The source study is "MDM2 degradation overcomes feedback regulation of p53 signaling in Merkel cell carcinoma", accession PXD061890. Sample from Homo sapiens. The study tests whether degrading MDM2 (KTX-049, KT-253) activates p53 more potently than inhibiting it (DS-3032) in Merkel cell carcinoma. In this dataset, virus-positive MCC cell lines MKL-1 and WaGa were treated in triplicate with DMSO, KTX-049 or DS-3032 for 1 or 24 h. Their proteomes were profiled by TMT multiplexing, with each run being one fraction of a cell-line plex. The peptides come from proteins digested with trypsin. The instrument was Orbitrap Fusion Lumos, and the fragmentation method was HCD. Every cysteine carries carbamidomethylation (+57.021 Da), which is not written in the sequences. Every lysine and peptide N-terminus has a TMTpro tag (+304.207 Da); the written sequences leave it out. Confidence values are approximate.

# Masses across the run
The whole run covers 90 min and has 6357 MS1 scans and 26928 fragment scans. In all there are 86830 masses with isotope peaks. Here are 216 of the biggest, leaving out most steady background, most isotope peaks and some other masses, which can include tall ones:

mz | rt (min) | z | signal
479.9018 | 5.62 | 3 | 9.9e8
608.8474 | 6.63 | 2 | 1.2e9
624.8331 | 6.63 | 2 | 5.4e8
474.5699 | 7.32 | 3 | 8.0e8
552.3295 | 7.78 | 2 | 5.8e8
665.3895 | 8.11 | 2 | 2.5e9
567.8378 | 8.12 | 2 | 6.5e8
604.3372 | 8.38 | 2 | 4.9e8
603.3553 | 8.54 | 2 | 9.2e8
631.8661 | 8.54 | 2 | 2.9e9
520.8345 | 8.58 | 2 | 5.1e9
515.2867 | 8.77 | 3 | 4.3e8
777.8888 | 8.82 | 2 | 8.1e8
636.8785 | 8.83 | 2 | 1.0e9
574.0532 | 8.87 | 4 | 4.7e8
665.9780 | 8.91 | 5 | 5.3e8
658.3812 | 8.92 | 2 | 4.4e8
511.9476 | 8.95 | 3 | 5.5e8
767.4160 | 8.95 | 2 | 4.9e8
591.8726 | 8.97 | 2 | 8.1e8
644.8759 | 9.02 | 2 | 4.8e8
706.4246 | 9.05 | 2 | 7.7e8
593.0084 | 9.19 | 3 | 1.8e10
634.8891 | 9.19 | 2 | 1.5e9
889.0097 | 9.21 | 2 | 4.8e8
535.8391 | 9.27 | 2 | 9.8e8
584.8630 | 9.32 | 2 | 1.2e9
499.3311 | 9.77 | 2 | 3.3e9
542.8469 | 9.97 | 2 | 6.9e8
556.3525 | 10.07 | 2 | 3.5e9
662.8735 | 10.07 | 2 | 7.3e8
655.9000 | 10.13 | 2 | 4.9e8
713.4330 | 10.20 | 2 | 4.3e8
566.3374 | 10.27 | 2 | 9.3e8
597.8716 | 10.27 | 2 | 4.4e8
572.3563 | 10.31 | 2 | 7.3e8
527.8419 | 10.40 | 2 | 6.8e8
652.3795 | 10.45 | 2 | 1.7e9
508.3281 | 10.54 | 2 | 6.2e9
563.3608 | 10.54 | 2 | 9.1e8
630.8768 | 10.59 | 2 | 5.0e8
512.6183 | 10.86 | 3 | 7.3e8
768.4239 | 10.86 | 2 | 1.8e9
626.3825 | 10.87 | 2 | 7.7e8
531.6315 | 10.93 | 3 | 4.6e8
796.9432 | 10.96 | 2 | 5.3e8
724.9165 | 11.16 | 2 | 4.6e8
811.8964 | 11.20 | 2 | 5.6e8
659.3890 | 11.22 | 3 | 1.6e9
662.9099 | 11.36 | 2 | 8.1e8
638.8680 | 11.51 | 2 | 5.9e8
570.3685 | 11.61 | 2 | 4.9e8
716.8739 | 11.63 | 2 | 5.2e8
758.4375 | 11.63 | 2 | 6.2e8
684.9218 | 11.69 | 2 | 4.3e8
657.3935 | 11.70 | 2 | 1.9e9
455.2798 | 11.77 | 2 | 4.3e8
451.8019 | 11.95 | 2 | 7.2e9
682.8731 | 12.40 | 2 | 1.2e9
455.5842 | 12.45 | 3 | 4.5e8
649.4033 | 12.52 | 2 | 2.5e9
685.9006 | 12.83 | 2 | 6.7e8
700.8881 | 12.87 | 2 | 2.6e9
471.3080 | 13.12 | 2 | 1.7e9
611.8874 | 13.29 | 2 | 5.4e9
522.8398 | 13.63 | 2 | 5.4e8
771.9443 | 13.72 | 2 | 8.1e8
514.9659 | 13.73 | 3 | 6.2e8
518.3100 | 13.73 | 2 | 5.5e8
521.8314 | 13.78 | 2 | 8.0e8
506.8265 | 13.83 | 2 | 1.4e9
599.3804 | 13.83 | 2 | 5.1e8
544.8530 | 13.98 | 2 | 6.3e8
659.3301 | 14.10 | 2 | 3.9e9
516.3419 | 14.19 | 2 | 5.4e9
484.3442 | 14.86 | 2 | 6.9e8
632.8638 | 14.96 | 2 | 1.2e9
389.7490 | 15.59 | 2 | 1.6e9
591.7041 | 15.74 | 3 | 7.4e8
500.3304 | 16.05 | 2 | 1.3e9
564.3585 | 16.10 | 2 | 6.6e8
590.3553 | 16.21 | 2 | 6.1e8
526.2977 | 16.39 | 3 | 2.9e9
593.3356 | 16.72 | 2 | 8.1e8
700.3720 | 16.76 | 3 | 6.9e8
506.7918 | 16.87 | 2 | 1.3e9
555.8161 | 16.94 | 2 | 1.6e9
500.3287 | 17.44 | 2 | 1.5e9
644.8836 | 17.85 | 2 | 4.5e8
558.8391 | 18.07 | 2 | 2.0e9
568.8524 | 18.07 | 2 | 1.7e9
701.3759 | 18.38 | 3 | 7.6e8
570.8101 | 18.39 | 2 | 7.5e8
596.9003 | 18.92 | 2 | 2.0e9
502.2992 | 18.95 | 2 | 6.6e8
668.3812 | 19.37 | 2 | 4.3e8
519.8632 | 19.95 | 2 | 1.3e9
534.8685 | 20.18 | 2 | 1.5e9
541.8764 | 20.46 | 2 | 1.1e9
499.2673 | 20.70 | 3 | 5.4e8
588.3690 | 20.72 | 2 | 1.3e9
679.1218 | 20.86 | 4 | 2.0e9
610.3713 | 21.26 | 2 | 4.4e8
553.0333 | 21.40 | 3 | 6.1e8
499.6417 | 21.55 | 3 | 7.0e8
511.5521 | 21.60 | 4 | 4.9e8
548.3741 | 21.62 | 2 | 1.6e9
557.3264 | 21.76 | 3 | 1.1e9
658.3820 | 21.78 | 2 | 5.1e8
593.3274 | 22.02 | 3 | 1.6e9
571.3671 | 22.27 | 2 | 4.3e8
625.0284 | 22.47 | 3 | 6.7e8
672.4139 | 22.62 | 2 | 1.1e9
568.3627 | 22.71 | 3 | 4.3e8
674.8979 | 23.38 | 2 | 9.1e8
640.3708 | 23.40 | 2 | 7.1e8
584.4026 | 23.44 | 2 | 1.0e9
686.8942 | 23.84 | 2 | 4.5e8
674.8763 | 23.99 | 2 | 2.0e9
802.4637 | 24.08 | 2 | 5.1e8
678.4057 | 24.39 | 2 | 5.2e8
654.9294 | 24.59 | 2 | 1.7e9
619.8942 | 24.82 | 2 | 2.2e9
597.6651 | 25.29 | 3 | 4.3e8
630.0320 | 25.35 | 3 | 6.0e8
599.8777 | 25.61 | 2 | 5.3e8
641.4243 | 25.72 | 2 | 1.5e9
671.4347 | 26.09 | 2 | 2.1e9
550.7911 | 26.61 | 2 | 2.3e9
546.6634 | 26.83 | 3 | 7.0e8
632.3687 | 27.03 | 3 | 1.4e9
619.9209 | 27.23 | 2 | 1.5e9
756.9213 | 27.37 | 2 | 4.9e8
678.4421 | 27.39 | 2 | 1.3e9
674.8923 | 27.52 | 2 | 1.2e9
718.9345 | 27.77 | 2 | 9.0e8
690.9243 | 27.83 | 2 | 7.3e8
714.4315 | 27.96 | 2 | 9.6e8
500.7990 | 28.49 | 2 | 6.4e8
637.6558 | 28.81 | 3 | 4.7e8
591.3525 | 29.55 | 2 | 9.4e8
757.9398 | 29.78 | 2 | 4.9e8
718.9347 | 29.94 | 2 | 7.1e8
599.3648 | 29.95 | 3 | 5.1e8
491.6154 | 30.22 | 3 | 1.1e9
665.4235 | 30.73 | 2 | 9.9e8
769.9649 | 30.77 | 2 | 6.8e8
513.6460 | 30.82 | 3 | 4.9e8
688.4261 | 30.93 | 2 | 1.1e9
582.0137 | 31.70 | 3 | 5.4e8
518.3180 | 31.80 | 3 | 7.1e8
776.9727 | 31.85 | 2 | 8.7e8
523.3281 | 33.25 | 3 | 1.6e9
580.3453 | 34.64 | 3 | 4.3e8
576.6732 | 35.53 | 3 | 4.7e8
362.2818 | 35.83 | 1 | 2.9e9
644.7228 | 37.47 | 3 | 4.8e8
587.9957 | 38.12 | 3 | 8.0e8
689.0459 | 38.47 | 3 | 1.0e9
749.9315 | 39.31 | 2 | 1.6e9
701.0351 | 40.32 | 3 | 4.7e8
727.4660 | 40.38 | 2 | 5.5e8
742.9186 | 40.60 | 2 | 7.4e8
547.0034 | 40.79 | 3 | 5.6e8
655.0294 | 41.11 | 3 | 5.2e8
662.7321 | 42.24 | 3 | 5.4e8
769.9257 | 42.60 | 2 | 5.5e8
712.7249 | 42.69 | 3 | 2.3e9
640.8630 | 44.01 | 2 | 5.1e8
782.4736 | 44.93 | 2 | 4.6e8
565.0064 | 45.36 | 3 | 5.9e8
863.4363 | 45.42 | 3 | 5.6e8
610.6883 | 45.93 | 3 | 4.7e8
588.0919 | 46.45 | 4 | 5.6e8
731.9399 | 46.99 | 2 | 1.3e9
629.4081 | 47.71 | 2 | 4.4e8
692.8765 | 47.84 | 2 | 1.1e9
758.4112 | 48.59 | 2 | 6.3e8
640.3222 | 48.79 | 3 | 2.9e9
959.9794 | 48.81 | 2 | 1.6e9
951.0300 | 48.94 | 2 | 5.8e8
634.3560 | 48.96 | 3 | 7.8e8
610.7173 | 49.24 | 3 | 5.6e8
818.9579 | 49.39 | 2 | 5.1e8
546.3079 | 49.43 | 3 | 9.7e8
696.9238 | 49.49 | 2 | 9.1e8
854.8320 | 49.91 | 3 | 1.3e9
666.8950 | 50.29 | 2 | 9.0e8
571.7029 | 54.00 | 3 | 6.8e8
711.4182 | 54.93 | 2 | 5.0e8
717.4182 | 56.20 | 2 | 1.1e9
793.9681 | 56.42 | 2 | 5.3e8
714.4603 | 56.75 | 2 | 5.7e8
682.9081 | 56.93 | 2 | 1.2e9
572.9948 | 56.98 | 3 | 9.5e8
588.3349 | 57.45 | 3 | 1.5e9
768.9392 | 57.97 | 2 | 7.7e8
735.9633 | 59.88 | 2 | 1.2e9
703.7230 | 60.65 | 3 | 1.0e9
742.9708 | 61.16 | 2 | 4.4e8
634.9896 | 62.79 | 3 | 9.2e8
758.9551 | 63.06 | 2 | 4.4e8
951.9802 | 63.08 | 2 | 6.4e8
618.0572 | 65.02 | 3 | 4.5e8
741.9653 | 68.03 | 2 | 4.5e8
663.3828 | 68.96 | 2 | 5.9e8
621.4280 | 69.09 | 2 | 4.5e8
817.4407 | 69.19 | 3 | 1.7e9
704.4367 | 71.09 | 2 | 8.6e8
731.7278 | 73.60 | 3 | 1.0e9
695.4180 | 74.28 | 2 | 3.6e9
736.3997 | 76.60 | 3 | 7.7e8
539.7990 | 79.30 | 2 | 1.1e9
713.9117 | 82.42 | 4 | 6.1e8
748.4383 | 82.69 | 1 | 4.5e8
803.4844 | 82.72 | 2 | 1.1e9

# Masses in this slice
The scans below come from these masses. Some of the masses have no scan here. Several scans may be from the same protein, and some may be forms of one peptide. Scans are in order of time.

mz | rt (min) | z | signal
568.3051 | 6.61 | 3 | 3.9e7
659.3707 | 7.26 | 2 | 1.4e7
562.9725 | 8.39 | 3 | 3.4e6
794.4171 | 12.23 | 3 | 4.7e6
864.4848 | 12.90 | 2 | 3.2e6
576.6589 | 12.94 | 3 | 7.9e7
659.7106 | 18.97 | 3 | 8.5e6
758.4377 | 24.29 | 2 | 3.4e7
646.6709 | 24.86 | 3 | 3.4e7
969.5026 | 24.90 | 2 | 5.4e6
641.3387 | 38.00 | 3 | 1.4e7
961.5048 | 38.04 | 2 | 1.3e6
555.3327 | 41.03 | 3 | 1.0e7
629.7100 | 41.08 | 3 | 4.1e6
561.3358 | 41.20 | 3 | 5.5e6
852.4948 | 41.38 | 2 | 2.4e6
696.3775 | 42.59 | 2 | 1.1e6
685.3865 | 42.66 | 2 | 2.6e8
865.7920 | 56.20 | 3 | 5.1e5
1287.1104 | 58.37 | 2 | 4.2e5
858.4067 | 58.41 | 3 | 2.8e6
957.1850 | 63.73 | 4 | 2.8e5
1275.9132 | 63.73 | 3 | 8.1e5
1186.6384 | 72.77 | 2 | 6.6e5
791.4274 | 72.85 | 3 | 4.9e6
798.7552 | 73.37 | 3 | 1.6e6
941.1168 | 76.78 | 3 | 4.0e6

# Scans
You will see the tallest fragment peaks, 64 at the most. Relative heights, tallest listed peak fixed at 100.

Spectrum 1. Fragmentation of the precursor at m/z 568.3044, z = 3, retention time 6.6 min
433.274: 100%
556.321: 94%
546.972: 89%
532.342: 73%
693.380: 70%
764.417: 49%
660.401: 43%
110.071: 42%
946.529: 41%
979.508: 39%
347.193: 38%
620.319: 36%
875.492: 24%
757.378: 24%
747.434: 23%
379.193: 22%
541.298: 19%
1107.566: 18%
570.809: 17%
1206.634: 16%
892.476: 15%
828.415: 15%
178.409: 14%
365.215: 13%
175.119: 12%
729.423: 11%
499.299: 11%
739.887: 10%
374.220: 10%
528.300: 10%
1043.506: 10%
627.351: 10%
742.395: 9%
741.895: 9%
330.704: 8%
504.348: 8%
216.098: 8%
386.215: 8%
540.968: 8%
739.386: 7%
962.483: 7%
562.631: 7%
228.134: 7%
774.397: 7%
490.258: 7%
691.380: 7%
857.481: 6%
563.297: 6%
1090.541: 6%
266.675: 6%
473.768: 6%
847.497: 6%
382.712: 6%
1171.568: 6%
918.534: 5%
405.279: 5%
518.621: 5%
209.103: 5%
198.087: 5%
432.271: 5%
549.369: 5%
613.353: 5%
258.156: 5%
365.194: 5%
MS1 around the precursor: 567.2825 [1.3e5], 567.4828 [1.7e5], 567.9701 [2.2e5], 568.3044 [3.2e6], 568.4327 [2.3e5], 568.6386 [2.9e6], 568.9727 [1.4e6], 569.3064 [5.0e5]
Peaks accounted for: y1 at 175.119; y4 at 563.297; y5 at 620.319; y6 at 757.378; y6^2+ at 379.193; y7 at 828.415; y9 at 1043.506; y10 at 1171.568; b1 at 433.274; b2 at 532.342; b3 at 660.401; b4 at 747.434; b5 at 875.492; b6 at 946.529; b8^2+ at 570.809; b9^2+ at 627.351; b10^2+ at 691.380; y2-CH4SO at 258.156; y3-CH4SO at 386.215; y4-CH4SO at 499.299; y5-CH4SO at 556.321; y6-CH4SO at 693.380; y6-CH4SO^2+ at 347.193; y7-CH4SO at 764.417; y8-CH4SO at 892.476; y9-CH4SO at 979.508; y10-CH4SO at 1107.566; y11-CH4SO at 1206.634; b4-H2O at 729.423; b5-H2O at 857.481; a1 at 405.279; a2 at 504.348; a5 at 847.497; a6 at 918.534; parent-CH4SO^3+ at 546.972; parent-NH3^3+ at 562.631; int(QS-H2O) at 198.087; int(AH) at 209.103; int(QS) at 216.098; int(VQ) at 228.134; Imm-H at 110.071
Possible peptides: {"QVQSQAHGLQM[Oxidation]R": "99%"}
From: Structural maintenance of chromosomes protein 1A (SMC1A, Q14683)

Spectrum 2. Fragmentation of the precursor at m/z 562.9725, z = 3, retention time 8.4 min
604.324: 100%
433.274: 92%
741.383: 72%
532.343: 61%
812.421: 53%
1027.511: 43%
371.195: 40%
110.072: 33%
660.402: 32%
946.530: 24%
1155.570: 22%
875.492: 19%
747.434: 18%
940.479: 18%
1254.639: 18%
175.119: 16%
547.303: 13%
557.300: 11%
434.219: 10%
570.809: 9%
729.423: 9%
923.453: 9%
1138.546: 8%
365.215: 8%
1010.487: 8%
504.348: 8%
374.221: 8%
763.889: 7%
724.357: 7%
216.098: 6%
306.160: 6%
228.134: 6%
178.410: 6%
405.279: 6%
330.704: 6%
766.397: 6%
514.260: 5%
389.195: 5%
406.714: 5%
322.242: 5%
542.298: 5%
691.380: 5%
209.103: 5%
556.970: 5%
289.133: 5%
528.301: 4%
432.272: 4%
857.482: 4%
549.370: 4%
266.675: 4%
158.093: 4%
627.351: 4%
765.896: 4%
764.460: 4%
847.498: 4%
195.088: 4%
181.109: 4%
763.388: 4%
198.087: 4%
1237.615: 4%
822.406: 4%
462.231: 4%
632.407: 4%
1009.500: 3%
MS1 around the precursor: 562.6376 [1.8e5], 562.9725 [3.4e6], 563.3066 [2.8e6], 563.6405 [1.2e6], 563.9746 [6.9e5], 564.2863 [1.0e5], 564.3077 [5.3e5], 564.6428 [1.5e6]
Against scan 1, this peptide measures about 16.00 Da lighter. Shared peaks include that scan's b3, b4, b5, b6, b8^2+, b9^2+, b10^2+ and y1. Shifted by that mass, divided by the ion's charge: scan 1's y4 to 547.303, y5 to 604.324, y6 to 741.383, y6^2+ to 371.195, y7 to 812.421.
Peaks accounted for: y1 at 175.119; y2 at 306.160; y3 at 434.219; y4 at 547.303; y5 at 604.324; y6 at 741.383; y6^2+ at 371.195; y7 at 812.421; y7^2+ at 406.714; y8 at 940.479; y9 at 1027.511; y9^2+ at 514.260; y10 at 1155.570; y11 at 1254.639; b1 at 433.274; b2 at 532.343; b3 at 660.402; b4 at 747.434; b5 at 875.492; b6 at 946.530; b7^2+ at 542.298; b8^2+ at 570.809; b9^2+ at 627.351; b10^2+ at 691.380; y1-NH3 at 158.093; y2-NH3 at 289.133; y6-NH3 at 724.357; y8-NH3 at 923.453; y8-NH3^2+ at 462.231; y9-H2O at 1009.500; y9-NH3 at 1010.487; y10-NH3 at 1138.546; y11-NH3 at 1237.615; b4-H2O at 729.423; b5-H2O at 857.482; a1 at 405.279; a2 at 504.348; a3 at 632.407; a5 at 847.498; parent-H2O^3+ at 556.970; parent-NH3^3+ at 557.300; int(AH-CO) at 181.109; int(HG) at 195.088; int(QS-H2O) at 198.087; int(AH) at 209.103; int(QS) at 216.098; int(VQ) at 228.134; Imm-H at 110.072
Possible peptides: {"QVQSQAHGLQMR": "99%"}
From: Structural maintenance of chromosomes protein 1A (SMC1A, Q14683)

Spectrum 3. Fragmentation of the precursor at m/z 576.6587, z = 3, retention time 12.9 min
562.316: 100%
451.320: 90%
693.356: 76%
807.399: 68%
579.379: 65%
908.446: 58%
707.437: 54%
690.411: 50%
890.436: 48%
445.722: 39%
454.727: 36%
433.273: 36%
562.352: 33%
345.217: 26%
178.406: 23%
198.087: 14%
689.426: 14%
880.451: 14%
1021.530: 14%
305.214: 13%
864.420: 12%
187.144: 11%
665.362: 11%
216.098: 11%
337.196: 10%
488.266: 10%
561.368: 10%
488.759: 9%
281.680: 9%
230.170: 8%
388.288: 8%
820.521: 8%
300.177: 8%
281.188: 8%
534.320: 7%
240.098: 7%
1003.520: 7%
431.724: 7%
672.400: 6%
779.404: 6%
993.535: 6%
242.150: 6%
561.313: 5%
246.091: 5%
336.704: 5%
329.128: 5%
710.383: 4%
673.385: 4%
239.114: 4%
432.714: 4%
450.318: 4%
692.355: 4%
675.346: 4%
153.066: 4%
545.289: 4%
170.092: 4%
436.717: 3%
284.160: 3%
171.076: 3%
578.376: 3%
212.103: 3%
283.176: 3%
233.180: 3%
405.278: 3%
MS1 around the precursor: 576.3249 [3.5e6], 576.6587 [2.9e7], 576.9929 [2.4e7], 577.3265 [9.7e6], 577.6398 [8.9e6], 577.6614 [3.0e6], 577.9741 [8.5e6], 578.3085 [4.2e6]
Peaks accounted for: y1 at 451.320; y2 at 579.379; y3 at 707.437; y4 at 820.521; b1 at 433.273; b2 at 562.316; b3 at 693.356; b4 at 807.399; b5 at 908.446; b6 at 1021.530; y2-H2O at 561.368; y2-NH3 at 562.352; y2-NH3^2+ at 281.680; y3-H2O at 689.426; y3-NH3 at 690.411; b2-NH3 at 545.289; b3-H2O at 675.346; b5-H2O at 890.436; b6-H2O at 1003.520; a1 at 405.278; a2 at 534.320; a3 at 665.362; a4 at 779.404; a5 at 880.451; a6 at 993.535; int(NT-H2O) at 198.087; int(NT) at 216.098; int(LQ) at 242.150; int(MN) at 246.091; intact tag at 305.214
Possible peptides: {"QEMNTLQQK": "99%"}
From: Structural maintenance of chromosomes protein 1A (SMC1A, Q14683)

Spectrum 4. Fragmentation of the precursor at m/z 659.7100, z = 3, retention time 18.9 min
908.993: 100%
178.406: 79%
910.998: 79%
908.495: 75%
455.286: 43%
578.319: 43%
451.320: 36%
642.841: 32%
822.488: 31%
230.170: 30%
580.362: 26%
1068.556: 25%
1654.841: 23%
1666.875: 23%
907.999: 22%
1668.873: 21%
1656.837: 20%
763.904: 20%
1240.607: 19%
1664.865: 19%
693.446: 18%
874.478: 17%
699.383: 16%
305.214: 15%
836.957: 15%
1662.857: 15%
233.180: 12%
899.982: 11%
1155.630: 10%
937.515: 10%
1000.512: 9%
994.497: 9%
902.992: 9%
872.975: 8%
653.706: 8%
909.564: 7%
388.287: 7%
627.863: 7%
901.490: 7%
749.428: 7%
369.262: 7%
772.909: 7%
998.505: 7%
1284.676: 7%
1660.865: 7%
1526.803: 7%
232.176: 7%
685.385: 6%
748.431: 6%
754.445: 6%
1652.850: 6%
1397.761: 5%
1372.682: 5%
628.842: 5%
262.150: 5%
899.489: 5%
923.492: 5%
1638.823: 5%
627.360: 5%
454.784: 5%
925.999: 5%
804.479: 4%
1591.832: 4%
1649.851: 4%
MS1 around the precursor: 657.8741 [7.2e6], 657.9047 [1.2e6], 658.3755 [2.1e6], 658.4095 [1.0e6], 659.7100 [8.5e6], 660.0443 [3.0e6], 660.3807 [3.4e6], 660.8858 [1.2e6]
Peaks accounted for: y1 at 451.320; y2 at 580.362; y3 at 693.446; y4 at 822.488; y5 at 937.515; y6 at 1068.556; y8 at 1240.607; b1^2+ at 369.262; b3 at 909.564; b3^2+ at 455.286; b5 at 1155.630; b5^2+ at 578.319; b6 at 1284.676; b6^2+ at 642.841; b7 at 1397.761; b7^2+ at 699.383; b8 at 1526.803; b8^2+ at 763.904; y4-H2O at 804.479; parent-H2O^3+ at 653.706; intact tag at 305.214
Possible peptides: {"KGDMDELEK": "99%"}
From: Structural maintenance of chromosomes protein 1A (SMC1A, Q14683)

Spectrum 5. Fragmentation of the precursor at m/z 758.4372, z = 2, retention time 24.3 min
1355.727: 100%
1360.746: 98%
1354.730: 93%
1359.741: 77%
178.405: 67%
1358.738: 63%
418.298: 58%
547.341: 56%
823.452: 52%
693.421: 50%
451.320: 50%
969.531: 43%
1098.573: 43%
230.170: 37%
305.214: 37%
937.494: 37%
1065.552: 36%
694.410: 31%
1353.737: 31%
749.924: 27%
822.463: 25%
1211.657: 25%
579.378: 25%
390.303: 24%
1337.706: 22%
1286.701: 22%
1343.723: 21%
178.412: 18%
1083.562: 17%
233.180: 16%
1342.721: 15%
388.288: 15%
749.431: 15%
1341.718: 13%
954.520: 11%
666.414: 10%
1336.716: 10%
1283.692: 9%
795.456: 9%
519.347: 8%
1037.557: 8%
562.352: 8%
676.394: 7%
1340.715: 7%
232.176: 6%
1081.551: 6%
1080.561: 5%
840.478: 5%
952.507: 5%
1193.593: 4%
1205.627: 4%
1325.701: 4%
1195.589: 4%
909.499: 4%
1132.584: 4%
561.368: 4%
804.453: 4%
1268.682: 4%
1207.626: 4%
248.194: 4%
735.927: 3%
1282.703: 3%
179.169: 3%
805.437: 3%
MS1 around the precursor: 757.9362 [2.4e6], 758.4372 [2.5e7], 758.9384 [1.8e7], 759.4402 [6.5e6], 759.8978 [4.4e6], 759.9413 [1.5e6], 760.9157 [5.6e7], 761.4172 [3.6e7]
Peaks accounted for: y1 at 451.320; y2 at 579.378; y3 at 693.421; y4 at 822.463; y5 at 969.531; y6 at 1098.573; b1 at 418.298; b2 at 547.341; b3 at 694.410; b4 at 823.452; b5 at 937.494; b6 at 1065.552; y2-H2O at 561.368; y2-NH3 at 562.352; y4-H2O at 804.453; y5-NH3 at 952.507; y6-H2O at 1080.561; y6-NH3 at 1081.551; b3-H2O at 676.394; b4-H2O at 805.437; a1 at 390.303; a2 at 519.347; a3 at 666.414; a4 at 795.456; a5 at 909.499; a6 at 1037.557; parent-H2O^2+ at 749.431; parent-NH3^2+ at 749.924; intact tag at 305.214
Possible peptides: {"LEFENQK": "99%"}
From: Structural maintenance of chromosomes protein 1A (SMC1A, Q14683)

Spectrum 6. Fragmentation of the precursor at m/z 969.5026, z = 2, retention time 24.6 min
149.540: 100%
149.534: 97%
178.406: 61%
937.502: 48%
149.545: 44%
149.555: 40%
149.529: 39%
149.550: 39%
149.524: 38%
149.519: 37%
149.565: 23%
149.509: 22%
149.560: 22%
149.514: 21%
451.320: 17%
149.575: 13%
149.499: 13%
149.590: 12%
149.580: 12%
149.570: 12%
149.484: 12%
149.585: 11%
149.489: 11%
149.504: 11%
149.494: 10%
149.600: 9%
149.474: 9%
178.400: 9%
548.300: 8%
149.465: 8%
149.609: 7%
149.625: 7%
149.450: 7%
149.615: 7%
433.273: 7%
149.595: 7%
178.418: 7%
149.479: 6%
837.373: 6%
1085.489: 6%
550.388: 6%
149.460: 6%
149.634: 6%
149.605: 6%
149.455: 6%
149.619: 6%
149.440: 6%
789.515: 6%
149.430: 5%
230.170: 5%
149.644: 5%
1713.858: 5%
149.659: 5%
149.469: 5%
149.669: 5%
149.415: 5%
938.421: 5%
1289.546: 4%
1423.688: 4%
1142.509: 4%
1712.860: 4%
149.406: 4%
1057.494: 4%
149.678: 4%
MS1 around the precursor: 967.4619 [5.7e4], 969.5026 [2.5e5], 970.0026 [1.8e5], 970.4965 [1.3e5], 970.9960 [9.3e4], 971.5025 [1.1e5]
Peaks accounted for: y1 at 451.320; y2 at 550.388; b1 at 433.273; b2 at 548.300; b4 at 837.373; b5 at 938.421; b6 at 1085.489; b7 at 1142.509; b8 at 1289.546; y5-CH4SO at 789.515; b10-CH4SO at 1423.688; a6 at 1057.494; parent-CH4SO^2+ at 937.502
Possible peptides: {"QDCETFGM[Oxidation]VVK": "90%"}
From: Periphilin-1 (PPHLN1, Q8NEY8)

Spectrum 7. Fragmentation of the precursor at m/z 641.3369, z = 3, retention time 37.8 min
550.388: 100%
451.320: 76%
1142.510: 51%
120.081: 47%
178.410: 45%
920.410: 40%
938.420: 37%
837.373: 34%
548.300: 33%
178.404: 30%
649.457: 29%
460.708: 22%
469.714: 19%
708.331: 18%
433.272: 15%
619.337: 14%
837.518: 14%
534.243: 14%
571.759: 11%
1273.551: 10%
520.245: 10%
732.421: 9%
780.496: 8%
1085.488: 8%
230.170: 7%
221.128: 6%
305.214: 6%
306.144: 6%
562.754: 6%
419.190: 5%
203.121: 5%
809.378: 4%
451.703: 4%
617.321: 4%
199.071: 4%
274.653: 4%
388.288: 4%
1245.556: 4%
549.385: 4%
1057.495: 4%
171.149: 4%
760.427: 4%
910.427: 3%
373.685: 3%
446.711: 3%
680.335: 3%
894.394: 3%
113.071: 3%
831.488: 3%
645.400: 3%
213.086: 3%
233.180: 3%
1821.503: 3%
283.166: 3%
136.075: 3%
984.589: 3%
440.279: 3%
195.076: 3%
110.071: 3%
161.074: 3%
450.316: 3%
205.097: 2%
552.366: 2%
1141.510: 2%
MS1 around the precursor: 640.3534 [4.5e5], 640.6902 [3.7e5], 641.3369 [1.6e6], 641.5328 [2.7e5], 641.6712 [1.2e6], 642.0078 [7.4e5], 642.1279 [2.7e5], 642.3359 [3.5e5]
Against scan 6, the neutral mass is about 16.00 Da lighter. Shared peaks include scan 6's b1, b2, b4, b5, b6, b7, y1 and y2. Moved by the same mass: scan 6's b8 to 1273.551.
Peaks accounted for: y1 at 451.320; y2 at 550.388; y3 at 649.457; y4 at 780.496; y5 at 837.518; y6 at 984.589; b1 at 433.272; b2 at 548.300; b3 at 708.331; b4 at 837.373; b5 at 938.420; b6 at 1085.488; b7 at 1142.510; b8 at 1273.551; b5-H2O at 920.410; a3 at 680.335; a4 at 809.378; a5 at 910.427; a6 at 1057.495; a8 at 1245.556; int(FG) at 205.097; int(TFG) at 306.144; Imm-F at 120.081; intact tag at 305.214
Possible peptides: {"QDCETFGMVVK": "99%"}
From: Periphilin-1 (PPHLN1, Q8NEY8)

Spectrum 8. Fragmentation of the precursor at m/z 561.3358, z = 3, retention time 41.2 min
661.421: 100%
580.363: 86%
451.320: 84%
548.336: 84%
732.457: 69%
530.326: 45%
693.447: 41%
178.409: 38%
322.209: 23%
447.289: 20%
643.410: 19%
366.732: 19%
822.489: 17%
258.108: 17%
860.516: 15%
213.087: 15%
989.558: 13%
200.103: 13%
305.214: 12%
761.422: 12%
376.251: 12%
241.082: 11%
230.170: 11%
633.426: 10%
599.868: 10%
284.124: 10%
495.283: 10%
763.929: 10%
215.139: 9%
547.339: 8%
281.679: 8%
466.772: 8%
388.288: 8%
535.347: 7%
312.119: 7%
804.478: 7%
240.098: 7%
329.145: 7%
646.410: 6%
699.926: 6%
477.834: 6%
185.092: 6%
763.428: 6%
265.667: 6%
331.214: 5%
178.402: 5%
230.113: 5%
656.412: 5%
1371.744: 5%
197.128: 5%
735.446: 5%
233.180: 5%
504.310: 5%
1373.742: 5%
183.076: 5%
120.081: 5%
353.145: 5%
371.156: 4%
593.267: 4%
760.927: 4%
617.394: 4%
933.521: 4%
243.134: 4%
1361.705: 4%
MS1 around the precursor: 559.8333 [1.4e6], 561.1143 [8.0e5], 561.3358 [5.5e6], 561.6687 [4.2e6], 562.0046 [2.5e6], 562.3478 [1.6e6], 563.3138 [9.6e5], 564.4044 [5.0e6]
Peaks accounted for: y1 at 451.320; y2 at 580.363; y3 at 693.447; y4 at 822.489; b1 at 376.251; b2 at 447.289; b3 at 548.336; b4 at 661.421; b5 at 732.457; b6 at 860.516; b7 at 989.558; y2-H2O^2+ at 281.679; y4-H2O at 804.478; y5-NH3 at 933.521; y5-H2O^2+ at 466.772; b3-H2O at 530.326; b4-H2O at 643.410; a4 at 633.426; int(TL-H2O) at 197.128; int(AQ) at 200.103; int(TL) at 215.139; int(QE-CO) at 230.113; int(QE-H2O) at 240.098; int(EL) at 243.134; int(QE) at 258.108; int(AQE) at 329.145; intact tag at 305.214
Possible peptides: {"AATLAQELEK": "99%"}
From: Structural maintenance of chromosomes protein 1A (SMC1A, Q14683)

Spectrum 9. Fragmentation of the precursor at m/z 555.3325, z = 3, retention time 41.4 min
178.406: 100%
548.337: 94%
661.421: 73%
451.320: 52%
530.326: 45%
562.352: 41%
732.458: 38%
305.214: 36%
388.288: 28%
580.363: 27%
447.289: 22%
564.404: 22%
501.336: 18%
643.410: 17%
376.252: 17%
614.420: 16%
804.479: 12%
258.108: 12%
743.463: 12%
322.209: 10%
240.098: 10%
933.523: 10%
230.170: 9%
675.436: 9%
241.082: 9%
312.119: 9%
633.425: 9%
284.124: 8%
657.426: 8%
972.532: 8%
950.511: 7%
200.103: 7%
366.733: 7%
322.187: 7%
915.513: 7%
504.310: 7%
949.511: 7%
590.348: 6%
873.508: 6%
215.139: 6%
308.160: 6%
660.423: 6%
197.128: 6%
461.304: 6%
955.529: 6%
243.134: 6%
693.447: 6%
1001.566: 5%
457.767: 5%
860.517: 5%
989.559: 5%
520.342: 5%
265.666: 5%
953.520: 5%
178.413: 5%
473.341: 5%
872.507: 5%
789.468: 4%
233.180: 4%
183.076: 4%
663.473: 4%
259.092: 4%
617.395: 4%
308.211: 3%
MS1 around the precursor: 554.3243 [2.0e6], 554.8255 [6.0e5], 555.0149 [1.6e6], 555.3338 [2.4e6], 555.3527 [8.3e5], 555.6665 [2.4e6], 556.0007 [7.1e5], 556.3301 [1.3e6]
Relative to scan 8, this peptide measures about 18.01 Da lighter. Shared peaks include that scan's b1, b2, b3, b4, b5, b6, b7 and y1. Moved by the same mass: scan 8's y2 to 562.352, y3 to 675.436, y4 to 804.479.
Peaks accounted for: y1 at 451.320; y2 at 562.352; y3 at 675.436; y4 at 804.479; b1 at 376.252; b2 at 447.289; b3 at 548.337; b4 at 661.421; b5 at 732.458; b6 at 860.517; b7 at 989.559; y3-H2O at 657.426; y5-NH3 at 915.513; y5-H2O^2+ at 457.767; b3-H2O at 530.326; b4-H2O at 643.410; b7-NH3 at 972.532; a3 at 520.342; a4 at 633.425; int(TL-H2O) at 197.128; int(AQ) at 200.103; int(TL) at 215.139; int(QE-H2O) at 240.098; int(EL) at 243.134; int(QE) at 258.108; intact tag at 305.214
Possible peptides: {"AATLAQELE[Dehydrated]K": "70%", "AATLAQE[Dehydrated]LEK": "10%", "something else": "20%"}
From: Structural maintenance of chromosomes protein 1A (SMC1A, Q14683), if the peptide is right

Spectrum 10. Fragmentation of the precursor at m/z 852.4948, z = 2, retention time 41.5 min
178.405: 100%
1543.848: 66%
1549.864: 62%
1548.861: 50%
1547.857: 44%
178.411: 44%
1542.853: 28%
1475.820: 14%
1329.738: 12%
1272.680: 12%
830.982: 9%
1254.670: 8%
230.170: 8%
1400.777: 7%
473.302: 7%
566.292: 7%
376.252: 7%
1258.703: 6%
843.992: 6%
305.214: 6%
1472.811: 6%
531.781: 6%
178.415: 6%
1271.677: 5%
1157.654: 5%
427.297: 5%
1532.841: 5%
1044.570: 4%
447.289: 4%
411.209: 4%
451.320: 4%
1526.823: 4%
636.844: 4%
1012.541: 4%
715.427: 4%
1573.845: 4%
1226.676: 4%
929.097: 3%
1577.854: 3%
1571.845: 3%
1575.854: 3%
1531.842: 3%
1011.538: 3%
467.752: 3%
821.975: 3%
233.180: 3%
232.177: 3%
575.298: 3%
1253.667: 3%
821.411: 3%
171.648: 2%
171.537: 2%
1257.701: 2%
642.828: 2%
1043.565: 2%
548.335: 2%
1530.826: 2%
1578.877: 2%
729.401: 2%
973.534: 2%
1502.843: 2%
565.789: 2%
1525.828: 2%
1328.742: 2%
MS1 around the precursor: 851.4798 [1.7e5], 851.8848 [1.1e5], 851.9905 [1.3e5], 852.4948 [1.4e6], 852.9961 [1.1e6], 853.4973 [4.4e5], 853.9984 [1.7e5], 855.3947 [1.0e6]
Peaks accounted for: y1 at 451.320; y6 at 1043.565; y8 at 1257.701; y9 at 1328.742; b1 at 376.252; b2 at 447.289; b3 at 548.335; b7 at 1011.538; b9 at 1253.667; parent-NH3^2+ at 843.992; intact tag at 305.214; b7 iso1 at 1012.541
Possible peptides: {"AATLAQELEK with a sodium ion in place of a proton (+21.982 Da); the site is not settled": "40%", "something else": "60%"}
From: Structural maintenance of chromosomes protein 1A (SMC1A, Q14683), if the peptide is right

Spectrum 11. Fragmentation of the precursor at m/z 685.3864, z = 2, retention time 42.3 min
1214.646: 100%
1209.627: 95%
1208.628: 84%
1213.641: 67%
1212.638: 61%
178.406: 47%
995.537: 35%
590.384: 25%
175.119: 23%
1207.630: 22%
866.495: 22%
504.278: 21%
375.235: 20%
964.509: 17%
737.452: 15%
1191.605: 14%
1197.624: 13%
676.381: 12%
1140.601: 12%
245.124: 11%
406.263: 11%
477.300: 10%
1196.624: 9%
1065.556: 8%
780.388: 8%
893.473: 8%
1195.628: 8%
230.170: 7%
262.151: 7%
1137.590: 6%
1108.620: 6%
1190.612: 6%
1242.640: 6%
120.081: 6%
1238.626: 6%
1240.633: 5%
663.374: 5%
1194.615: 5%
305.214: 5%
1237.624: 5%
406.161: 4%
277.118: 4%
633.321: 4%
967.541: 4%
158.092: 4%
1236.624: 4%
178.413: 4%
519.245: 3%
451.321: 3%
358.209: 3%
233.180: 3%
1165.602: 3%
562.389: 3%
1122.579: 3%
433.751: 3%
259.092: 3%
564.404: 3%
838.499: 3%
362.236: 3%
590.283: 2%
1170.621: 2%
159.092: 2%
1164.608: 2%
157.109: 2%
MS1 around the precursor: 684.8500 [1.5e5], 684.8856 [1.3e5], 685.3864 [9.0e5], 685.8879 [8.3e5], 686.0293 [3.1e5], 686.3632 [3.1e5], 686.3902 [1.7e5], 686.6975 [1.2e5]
Peaks accounted for: y1 at 175.119; y2 at 262.151; y3 at 375.235; y4 at 504.278; y5 at 633.321; y6 at 780.388; y7 at 893.473; y8 at 964.509; b1 at 406.263; b2 at 477.300; b3 at 590.384; b4 at 737.452; b5 at 866.495; b6 at 995.537; b7 at 1108.620; y1-H2O at 157.109; y1-NH3 at 158.092; y2-NH3 at 245.124; y3-NH3 at 358.209; a3 at 562.389; a5 at 838.499; a6 at 967.541; parent-H2O^2+ at 676.381; int(FEE) at 406.161; int(LFEE) at 519.245; Imm-F at 120.081; intact tag at 305.214
Possible peptides: {"TALFEEISR": "99%"}
From: Structural maintenance of chromosomes protein 1A (SMC1A, Q14683)

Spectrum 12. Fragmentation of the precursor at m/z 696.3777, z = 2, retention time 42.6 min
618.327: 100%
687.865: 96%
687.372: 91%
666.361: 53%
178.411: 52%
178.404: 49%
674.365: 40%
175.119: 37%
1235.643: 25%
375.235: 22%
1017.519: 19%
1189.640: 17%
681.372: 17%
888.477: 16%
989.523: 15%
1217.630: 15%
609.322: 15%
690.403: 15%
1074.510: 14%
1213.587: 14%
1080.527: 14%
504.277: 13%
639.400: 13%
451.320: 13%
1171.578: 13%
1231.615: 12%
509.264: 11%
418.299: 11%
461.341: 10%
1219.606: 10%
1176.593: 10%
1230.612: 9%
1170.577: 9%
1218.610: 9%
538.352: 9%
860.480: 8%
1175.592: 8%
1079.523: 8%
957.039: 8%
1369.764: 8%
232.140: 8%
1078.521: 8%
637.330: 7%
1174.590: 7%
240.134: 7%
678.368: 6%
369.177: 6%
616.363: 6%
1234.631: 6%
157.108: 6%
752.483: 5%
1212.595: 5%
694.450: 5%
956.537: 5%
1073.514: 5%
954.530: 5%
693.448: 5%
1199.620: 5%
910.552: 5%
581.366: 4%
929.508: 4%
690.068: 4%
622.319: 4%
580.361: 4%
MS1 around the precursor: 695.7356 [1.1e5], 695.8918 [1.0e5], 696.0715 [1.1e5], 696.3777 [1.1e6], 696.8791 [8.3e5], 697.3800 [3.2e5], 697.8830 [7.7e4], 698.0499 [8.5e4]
Peaks accounted for: y1 at 175.119; y3 at 375.235; y4 at 504.277; b5 at 888.477; b6 at 1017.519; b8 at 1217.630; y1-H2O at 157.108; b8-H2O at 1199.620; a5 at 860.480; a6 at 989.523; a8 at 1189.640; parent-H2O^2+ at 687.372; parent-NH3^2+ at 687.865
Possible peptides: {"TALFEEISR with a sodium ion in place of a proton (+21.982 Da); the site is not settled": "25%", "something else": "75%"}
From: Structural maintenance of chromosomes protein 1A (SMC1A, Q14683), if the peptide is right

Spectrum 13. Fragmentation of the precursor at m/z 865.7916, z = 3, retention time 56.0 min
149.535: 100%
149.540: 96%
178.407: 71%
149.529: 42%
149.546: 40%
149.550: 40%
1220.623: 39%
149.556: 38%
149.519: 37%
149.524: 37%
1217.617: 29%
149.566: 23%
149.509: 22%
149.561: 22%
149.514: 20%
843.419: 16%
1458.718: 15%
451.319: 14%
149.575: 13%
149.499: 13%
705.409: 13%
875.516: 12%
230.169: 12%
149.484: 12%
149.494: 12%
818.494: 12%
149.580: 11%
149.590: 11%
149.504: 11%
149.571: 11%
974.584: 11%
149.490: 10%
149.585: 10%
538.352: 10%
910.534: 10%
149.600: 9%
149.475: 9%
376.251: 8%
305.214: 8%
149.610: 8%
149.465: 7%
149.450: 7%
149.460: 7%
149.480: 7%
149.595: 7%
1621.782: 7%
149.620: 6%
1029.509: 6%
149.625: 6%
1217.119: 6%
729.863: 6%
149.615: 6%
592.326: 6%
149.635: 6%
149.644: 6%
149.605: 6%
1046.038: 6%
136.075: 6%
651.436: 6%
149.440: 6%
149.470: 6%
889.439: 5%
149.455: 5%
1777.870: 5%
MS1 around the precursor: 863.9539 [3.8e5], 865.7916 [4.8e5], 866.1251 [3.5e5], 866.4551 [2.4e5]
Peaks accounted for: y1 at 451.319; y2 at 538.352; y3 at 651.436; y5 at 910.534; y10 at 1458.718; y10^2+ at 729.863; y11 at 1621.782; y13 at 1777.870; y13^2+ at 889.439; y16^2+ at 1046.038; b1 at 376.251; b3 at 592.326; b4 at 705.409; b5 at 818.494; b6 at 875.516; b7 at 974.584; Imm-Y at 136.075; intact tag at 305.214
Possible peptides: {"AESLIGVYPEQGDCVISK, carrying a sodium ion in place of a proton (+21.982 Da) at an undetermined site": "40%", "something else": "60%"}
From: Structural maintenance of chromosomes protein 1A (SMC1A, Q14683), if the peptide is right

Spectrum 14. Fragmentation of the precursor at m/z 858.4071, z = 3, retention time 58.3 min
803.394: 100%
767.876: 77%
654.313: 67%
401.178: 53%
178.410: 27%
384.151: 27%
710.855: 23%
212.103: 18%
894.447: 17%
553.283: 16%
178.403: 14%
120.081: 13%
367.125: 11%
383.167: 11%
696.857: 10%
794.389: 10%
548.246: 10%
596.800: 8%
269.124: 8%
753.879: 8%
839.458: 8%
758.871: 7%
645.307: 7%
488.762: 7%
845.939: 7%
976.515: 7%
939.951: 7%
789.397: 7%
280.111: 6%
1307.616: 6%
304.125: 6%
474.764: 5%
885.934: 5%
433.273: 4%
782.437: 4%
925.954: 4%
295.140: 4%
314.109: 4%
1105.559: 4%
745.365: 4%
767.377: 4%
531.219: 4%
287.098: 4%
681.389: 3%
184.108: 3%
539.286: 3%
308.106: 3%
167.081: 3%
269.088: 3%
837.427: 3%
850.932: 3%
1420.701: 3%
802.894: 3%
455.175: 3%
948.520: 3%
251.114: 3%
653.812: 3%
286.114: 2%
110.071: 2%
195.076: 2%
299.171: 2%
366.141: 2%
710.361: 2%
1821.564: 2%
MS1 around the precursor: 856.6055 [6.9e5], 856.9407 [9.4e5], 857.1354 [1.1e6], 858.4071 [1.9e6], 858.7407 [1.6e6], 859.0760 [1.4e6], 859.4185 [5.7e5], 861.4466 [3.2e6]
Peaks accounted for: y3 at 304.125; y4 at 401.178; y5 at 548.246; b1 at 433.273; b3 at 681.389; b4 at 782.437; b5 at 839.458; b6 at 976.515; b6^2+ at 488.762; b7 at 1105.559; b7^2+ at 553.283; b8^2+ at 596.800; b9 at 1307.616; b9^2+ at 654.313; b10 at 1420.701; b10^2+ at 710.855; b11^2+ at 767.876; b12^2+ at 803.394; b14^2+ at 939.951; y3-H2O at 286.114; y3-NH3 at 287.098; y4-H2O at 383.167; y4-NH3 at 384.151; y5-NH3 at 531.219; b9-H2O^2+ at 645.307; b11-H2O^2+ at 758.871; b12-H2O^2+ at 794.389; b13-H2O^2+ at 850.932; a6 at 948.520; int(PN-CO) at 184.108; int(PN) at 212.103; int(PNG) at 269.124; int(CF-CO) at 280.111; int(INA) at 299.171; int(CF) at 308.106; int(CFF) at 455.175; Imm-H at 110.071; Imm-F at 120.081
Possible peptides: {"QTFTGHESDINAICFFPNGN": "99%"}
From: Guanine nucleotide-binding protein G(I)/G(S)/G(T) subunit beta-1 (GNB1, P62873)

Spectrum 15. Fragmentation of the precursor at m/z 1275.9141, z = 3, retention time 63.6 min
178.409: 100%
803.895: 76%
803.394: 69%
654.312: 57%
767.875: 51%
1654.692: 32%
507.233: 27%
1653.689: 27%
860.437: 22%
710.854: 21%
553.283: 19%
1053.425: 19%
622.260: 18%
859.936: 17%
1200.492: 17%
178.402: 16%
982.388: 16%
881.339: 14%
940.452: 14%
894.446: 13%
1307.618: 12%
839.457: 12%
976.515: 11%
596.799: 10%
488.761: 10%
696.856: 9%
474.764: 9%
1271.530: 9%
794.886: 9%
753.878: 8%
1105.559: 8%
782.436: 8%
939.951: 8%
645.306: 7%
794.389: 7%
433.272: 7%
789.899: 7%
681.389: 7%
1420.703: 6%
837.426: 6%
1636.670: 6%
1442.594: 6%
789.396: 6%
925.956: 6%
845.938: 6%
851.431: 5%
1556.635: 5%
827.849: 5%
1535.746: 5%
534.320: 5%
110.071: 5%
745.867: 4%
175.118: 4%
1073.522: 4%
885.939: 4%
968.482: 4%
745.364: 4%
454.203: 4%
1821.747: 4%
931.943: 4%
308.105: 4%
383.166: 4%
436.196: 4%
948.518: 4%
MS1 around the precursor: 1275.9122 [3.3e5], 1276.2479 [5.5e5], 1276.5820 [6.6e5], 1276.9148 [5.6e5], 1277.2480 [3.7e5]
Against scan 14, this peptide measures about 1252.52 Da heavier. Recurring here: scan 14's b8^2+, b9, b9^2+, b10, b10^2+, b11^2+, b12^2+ and b14^2+. Shifted by that mass: scan 14's y3 to 1556.635 (y15 here), y4 to 1653.689 (y16 here).
Peaks accounted for: y1 at 175.118; y3 at 436.196; y4 at 507.233; y5 at 622.260; y8 at 881.339; y9 at 982.388; y10 at 1053.425; y11 at 1200.492; y12 at 1271.530; y14 at 1442.594; y15 at 1556.635; y16 at 1653.689; b1 at 433.272; b2 at 534.320; b3 at 681.389; b4 at 782.436; b5 at 839.457; b6 at 976.515; b6^2+ at 488.761; b7 at 1105.559; b7^2+ at 553.283; b8^2+ at 596.799; b9 at 1307.618; b9^2+ at 654.312; b10 at 1420.703; b10^2+ at 710.854; b11^2+ at 767.875; b12^2+ at 803.394; b13^2+ at 859.936; b14^2+ at 939.951; y16-NH3 at 1636.670; b9-H2O^2+ at 645.306; b12-H2O^2+ at 794.389; b12-NH3^2+ at 794.886; a6 at 948.518; int(CF) at 308.105; int(PNGN) at 383.166; int(PNGNA) at 454.203; Imm-H at 110.071; b12^2+ iso1 at 803.895; b13^2+ iso1 at 860.437; b14^2+ iso1 at 940.452; y16 iso1 at 1654.692
Possible peptides: {"QTFTGHESDINAICFFPNGNAFATGSDDATCR": "99%"}
From: Guanine nucleotide-binding protein G(I)/G(S)/G(T) subunit beta-1 (GNB1, P62873)

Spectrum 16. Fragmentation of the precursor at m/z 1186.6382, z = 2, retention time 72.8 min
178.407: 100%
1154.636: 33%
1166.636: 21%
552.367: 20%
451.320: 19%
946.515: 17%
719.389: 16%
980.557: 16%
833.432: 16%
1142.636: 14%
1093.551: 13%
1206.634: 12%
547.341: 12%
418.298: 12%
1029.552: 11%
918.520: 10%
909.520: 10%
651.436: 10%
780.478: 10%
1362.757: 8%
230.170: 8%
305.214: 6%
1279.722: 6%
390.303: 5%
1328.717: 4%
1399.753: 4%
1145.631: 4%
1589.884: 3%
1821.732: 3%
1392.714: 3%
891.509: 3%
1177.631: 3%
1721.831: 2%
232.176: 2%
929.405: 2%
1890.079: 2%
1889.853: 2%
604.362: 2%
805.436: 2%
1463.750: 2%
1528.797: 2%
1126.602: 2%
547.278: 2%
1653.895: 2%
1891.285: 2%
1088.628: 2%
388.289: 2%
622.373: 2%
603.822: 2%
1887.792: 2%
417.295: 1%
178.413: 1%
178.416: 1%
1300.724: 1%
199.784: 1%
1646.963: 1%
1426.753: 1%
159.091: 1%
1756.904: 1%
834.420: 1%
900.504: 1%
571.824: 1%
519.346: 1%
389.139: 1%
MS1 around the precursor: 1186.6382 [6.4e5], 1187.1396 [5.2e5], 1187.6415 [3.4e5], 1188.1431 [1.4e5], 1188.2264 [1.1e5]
Peaks accounted for: y1 at 451.320; y2 at 552.367; y3 at 651.436; y4 at 780.478; y5 at 909.520; y6 at 980.557; y7 at 1166.636; y8 at 1279.722; y9 at 1426.753; y11 at 1653.895; b1 at 418.298; b2 at 547.341; b3 at 604.362; b4 at 719.389; b5 at 833.432; b6 at 946.515; b7 at 1093.551; b8 at 1206.634; b9 at 1392.714; b10 at 1463.750; b12 at 1721.831; y5-H2O at 891.509; y9-CH4SO at 1362.757; y11-CH4SO at 1589.884; b7-CH4SO at 1029.552; b8-CH4SO at 1142.636; b9-CH4SO at 1328.717; b10-CH4SO at 1399.753; b11-CH4SO at 1528.797; b13-CH4SO at 1756.904; a1 at 390.303; a2 at 519.346; a5 at 805.436; a6 at 918.520; parent-CH4SO^2+ at 1154.636; parent-H2O^2+ at 1177.631; Imm-W at 159.091; intact tag at 305.214
Possible peptides: {"LEGDNIM[Oxidation]IWAEEVTK": "99%"}
From: Isoform 2 of Endophilin-B1 (SH3GLB1, Q9Y371-2)

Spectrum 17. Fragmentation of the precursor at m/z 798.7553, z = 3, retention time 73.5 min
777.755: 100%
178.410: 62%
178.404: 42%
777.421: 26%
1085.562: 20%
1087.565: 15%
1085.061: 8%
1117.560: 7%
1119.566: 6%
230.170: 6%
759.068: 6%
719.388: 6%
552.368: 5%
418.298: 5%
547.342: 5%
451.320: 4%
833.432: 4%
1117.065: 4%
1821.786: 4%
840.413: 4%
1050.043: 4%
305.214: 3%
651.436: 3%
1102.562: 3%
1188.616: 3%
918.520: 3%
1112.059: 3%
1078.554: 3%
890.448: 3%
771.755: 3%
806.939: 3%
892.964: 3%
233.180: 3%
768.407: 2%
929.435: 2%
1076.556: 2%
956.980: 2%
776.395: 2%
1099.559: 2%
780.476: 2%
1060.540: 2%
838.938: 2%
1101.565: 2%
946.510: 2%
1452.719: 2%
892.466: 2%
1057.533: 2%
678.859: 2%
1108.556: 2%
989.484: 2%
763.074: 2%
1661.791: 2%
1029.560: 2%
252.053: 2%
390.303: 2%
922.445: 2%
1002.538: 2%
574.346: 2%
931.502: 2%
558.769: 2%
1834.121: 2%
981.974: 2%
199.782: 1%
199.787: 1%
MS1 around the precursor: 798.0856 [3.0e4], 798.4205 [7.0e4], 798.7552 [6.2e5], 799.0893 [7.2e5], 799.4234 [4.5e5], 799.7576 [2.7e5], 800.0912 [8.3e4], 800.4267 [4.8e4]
Peaks accounted for: y1 at 451.320; y2 at 552.368; y3 at 651.436; y4 at 780.476; y5 at 931.502; y6 at 1002.538; y7 at 1188.616; b1 at 418.298; b2 at 547.342; b4 at 719.388; b5 at 833.432; b6 at 946.510; a1 at 390.303; a6 at 918.520; parent-CH4SO^3+ at 777.421; intact tag at 305.214
Possible peptides: {"LEGDNIM[Oxidation]IWAEEVTK plus a sodium ion in place of a proton (+21.982 Da), site not determined": "40%", "something else": "60%"}
From: Isoform 2 of Endophilin-B1 (SH3GLB1, Q9Y371-2), if the peptide is right

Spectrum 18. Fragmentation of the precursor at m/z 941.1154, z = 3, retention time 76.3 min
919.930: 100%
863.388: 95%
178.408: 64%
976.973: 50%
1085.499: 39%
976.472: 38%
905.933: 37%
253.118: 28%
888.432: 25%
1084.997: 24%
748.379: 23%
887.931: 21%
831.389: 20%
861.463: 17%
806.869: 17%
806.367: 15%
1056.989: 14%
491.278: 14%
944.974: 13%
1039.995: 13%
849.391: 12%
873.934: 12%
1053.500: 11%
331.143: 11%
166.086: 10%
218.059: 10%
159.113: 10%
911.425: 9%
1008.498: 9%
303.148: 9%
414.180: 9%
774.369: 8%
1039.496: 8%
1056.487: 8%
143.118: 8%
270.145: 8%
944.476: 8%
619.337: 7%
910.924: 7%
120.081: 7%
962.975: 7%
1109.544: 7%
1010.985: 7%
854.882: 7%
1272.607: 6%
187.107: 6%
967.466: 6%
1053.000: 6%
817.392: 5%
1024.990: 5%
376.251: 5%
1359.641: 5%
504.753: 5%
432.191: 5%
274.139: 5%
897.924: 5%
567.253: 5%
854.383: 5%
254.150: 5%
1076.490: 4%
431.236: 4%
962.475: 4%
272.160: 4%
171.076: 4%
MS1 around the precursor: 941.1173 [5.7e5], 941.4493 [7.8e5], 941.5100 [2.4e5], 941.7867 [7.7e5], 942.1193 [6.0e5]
Peaks accounted for: y1 at 166.086; y2 at 253.118; b1 at 376.251; b2 at 491.278; b3 at 619.337; b4 at 748.379; b5 at 861.463; b6 at 1008.498; b7 at 1109.544; b8 at 1272.607; b9 at 1359.641; b11^2+ at 806.367; b12^2+ at 863.388; b13^2+ at 919.930; b14^2+ at 976.472; b15^2+ at 1056.487; b16^2+ at 1084.997; b12-H2O^2+ at 854.383; b12-NH3^2+ at 854.882; b13-H2O^2+ at 910.924; b13-NH3^2+ at 911.425; b14-H2O^2+ at 967.466; b16-NH3^2+ at 1076.490; int(SV-CO) at 159.113; int(SV) at 187.107; int(CG) at 218.059; int(GIT-H2O) at 254.150; int(GIT) at 272.160; int(SVS) at 274.139; int(ICG) at 331.143; int(CGIT) at 432.191; Imm-F at 120.081; b11^2+ iso1 at 806.869; b14^2+ iso1 at 976.973; b15^2+ iso1 at 1056.989; b16^2+ iso1 at 1085.499
Possible peptides: {"ADQELM[Oxidation]TYSHDNIICGITSVSF": "99%"}
From: Guanine nucleotide-binding protein G(I)/G(S)/G(T) subunit beta-1 (GNB1, P62873)

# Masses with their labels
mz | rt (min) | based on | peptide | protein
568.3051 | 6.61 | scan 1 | QVQSQAHGLQM[Oxidation]R | SMC1A
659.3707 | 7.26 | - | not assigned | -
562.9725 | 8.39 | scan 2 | QVQSQAHGLQMR | SMC1A
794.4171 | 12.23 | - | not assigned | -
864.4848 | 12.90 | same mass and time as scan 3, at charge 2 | QEMNTLQQK | SMC1A
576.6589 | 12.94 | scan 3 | QEMNTLQQK | SMC1A
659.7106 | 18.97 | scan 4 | KGDMDELEK | SMC1A
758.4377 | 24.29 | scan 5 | LEFENQK | SMC1A
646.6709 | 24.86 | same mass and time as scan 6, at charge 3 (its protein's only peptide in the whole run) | QDCETFGM[Oxidation]VVK | PPHLN1 (rests on one peptide)
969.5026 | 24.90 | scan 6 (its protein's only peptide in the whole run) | QDCETFGM[Oxidation]VVK | PPHLN1 (rests on one peptide)
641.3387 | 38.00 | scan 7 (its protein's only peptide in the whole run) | QDCETFGMVVK | PPHLN1 (rests on one peptide)
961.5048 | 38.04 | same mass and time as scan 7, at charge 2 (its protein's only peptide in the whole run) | QDCETFGMVVK | PPHLN1 (rests on one peptide)
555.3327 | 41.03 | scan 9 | AATLAQELE[Dehydrated]K (uncertain) | SMC1A, if the peptide is right
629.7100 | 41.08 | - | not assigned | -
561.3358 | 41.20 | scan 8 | AATLAQELEK | SMC1A
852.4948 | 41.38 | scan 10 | AATLAQELEK with a sodium ion in place of a proton (+21.982 Da); the site is not settled (only a guess) | SMC1A, if the peptide is right
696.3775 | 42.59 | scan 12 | TALFEEISR with a sodium ion in place of a proton (+21.982 Da) (unlocalised) (only a guess) | SMC1A, if the peptide is right
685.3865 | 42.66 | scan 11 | TALFEEISR | SMC1A
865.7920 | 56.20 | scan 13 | AESLIGVYPEQGDCVISK, carrying a sodium ion in place of a proton (+21.982 Da) at an undetermined site (only a guess) | SMC1A, if the peptide is right
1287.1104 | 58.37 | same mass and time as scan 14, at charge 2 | QTFTGHESDINAICFFPNGN | GNB1
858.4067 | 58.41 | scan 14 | QTFTGHESDINAICFFPNGN | GNB1
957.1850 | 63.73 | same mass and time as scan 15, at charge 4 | QTFTGHESDINAICFFPNGNAFATGSDDATCR | GNB1
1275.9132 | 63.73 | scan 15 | QTFTGHESDINAICFFPNGNAFATGSDDATCR | GNB1
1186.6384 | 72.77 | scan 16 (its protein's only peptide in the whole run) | LEGDNIM[Oxidation]IWAEEVTK | SH3GLB1 (rests on one peptide)
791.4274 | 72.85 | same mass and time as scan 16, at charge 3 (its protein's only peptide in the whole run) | LEGDNIM[Oxidation]IWAEEVTK | SH3GLB1 (rests on one peptide)
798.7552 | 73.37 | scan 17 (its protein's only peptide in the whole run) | LEGDNIM[Oxidation]IWAEEVTK, carrying a sodium ion in place of a proton (+21.982 Da) at an undetermined site (only a guess) | SH3GLB1, if the peptide is right (rests on one peptide)
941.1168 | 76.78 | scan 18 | ADQELM[Oxidation]TYSHDNIICGITSVSF | GNB1

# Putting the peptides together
- Scans 1, 2, 3, 4, 5, 8 and 11: 6 peptides of Structural maintenance of chromosomes protein 1A (SMC1A, Q14683). These scans cover residues 152-160, 330-338, 386-395, 700-711, 808-814 and 1001-1009 of its 1233 residues. Scans 9, 10, 12 and 13 may belong here too.
- Scans 14, 15 and 18: 3 peptides of Guanine nucleotide-binding protein G(I)/G(S)/G(T) subunit beta-1 (GNB1, P62873). These scans cover residues 220-251 and 257-278 of its 340 residues.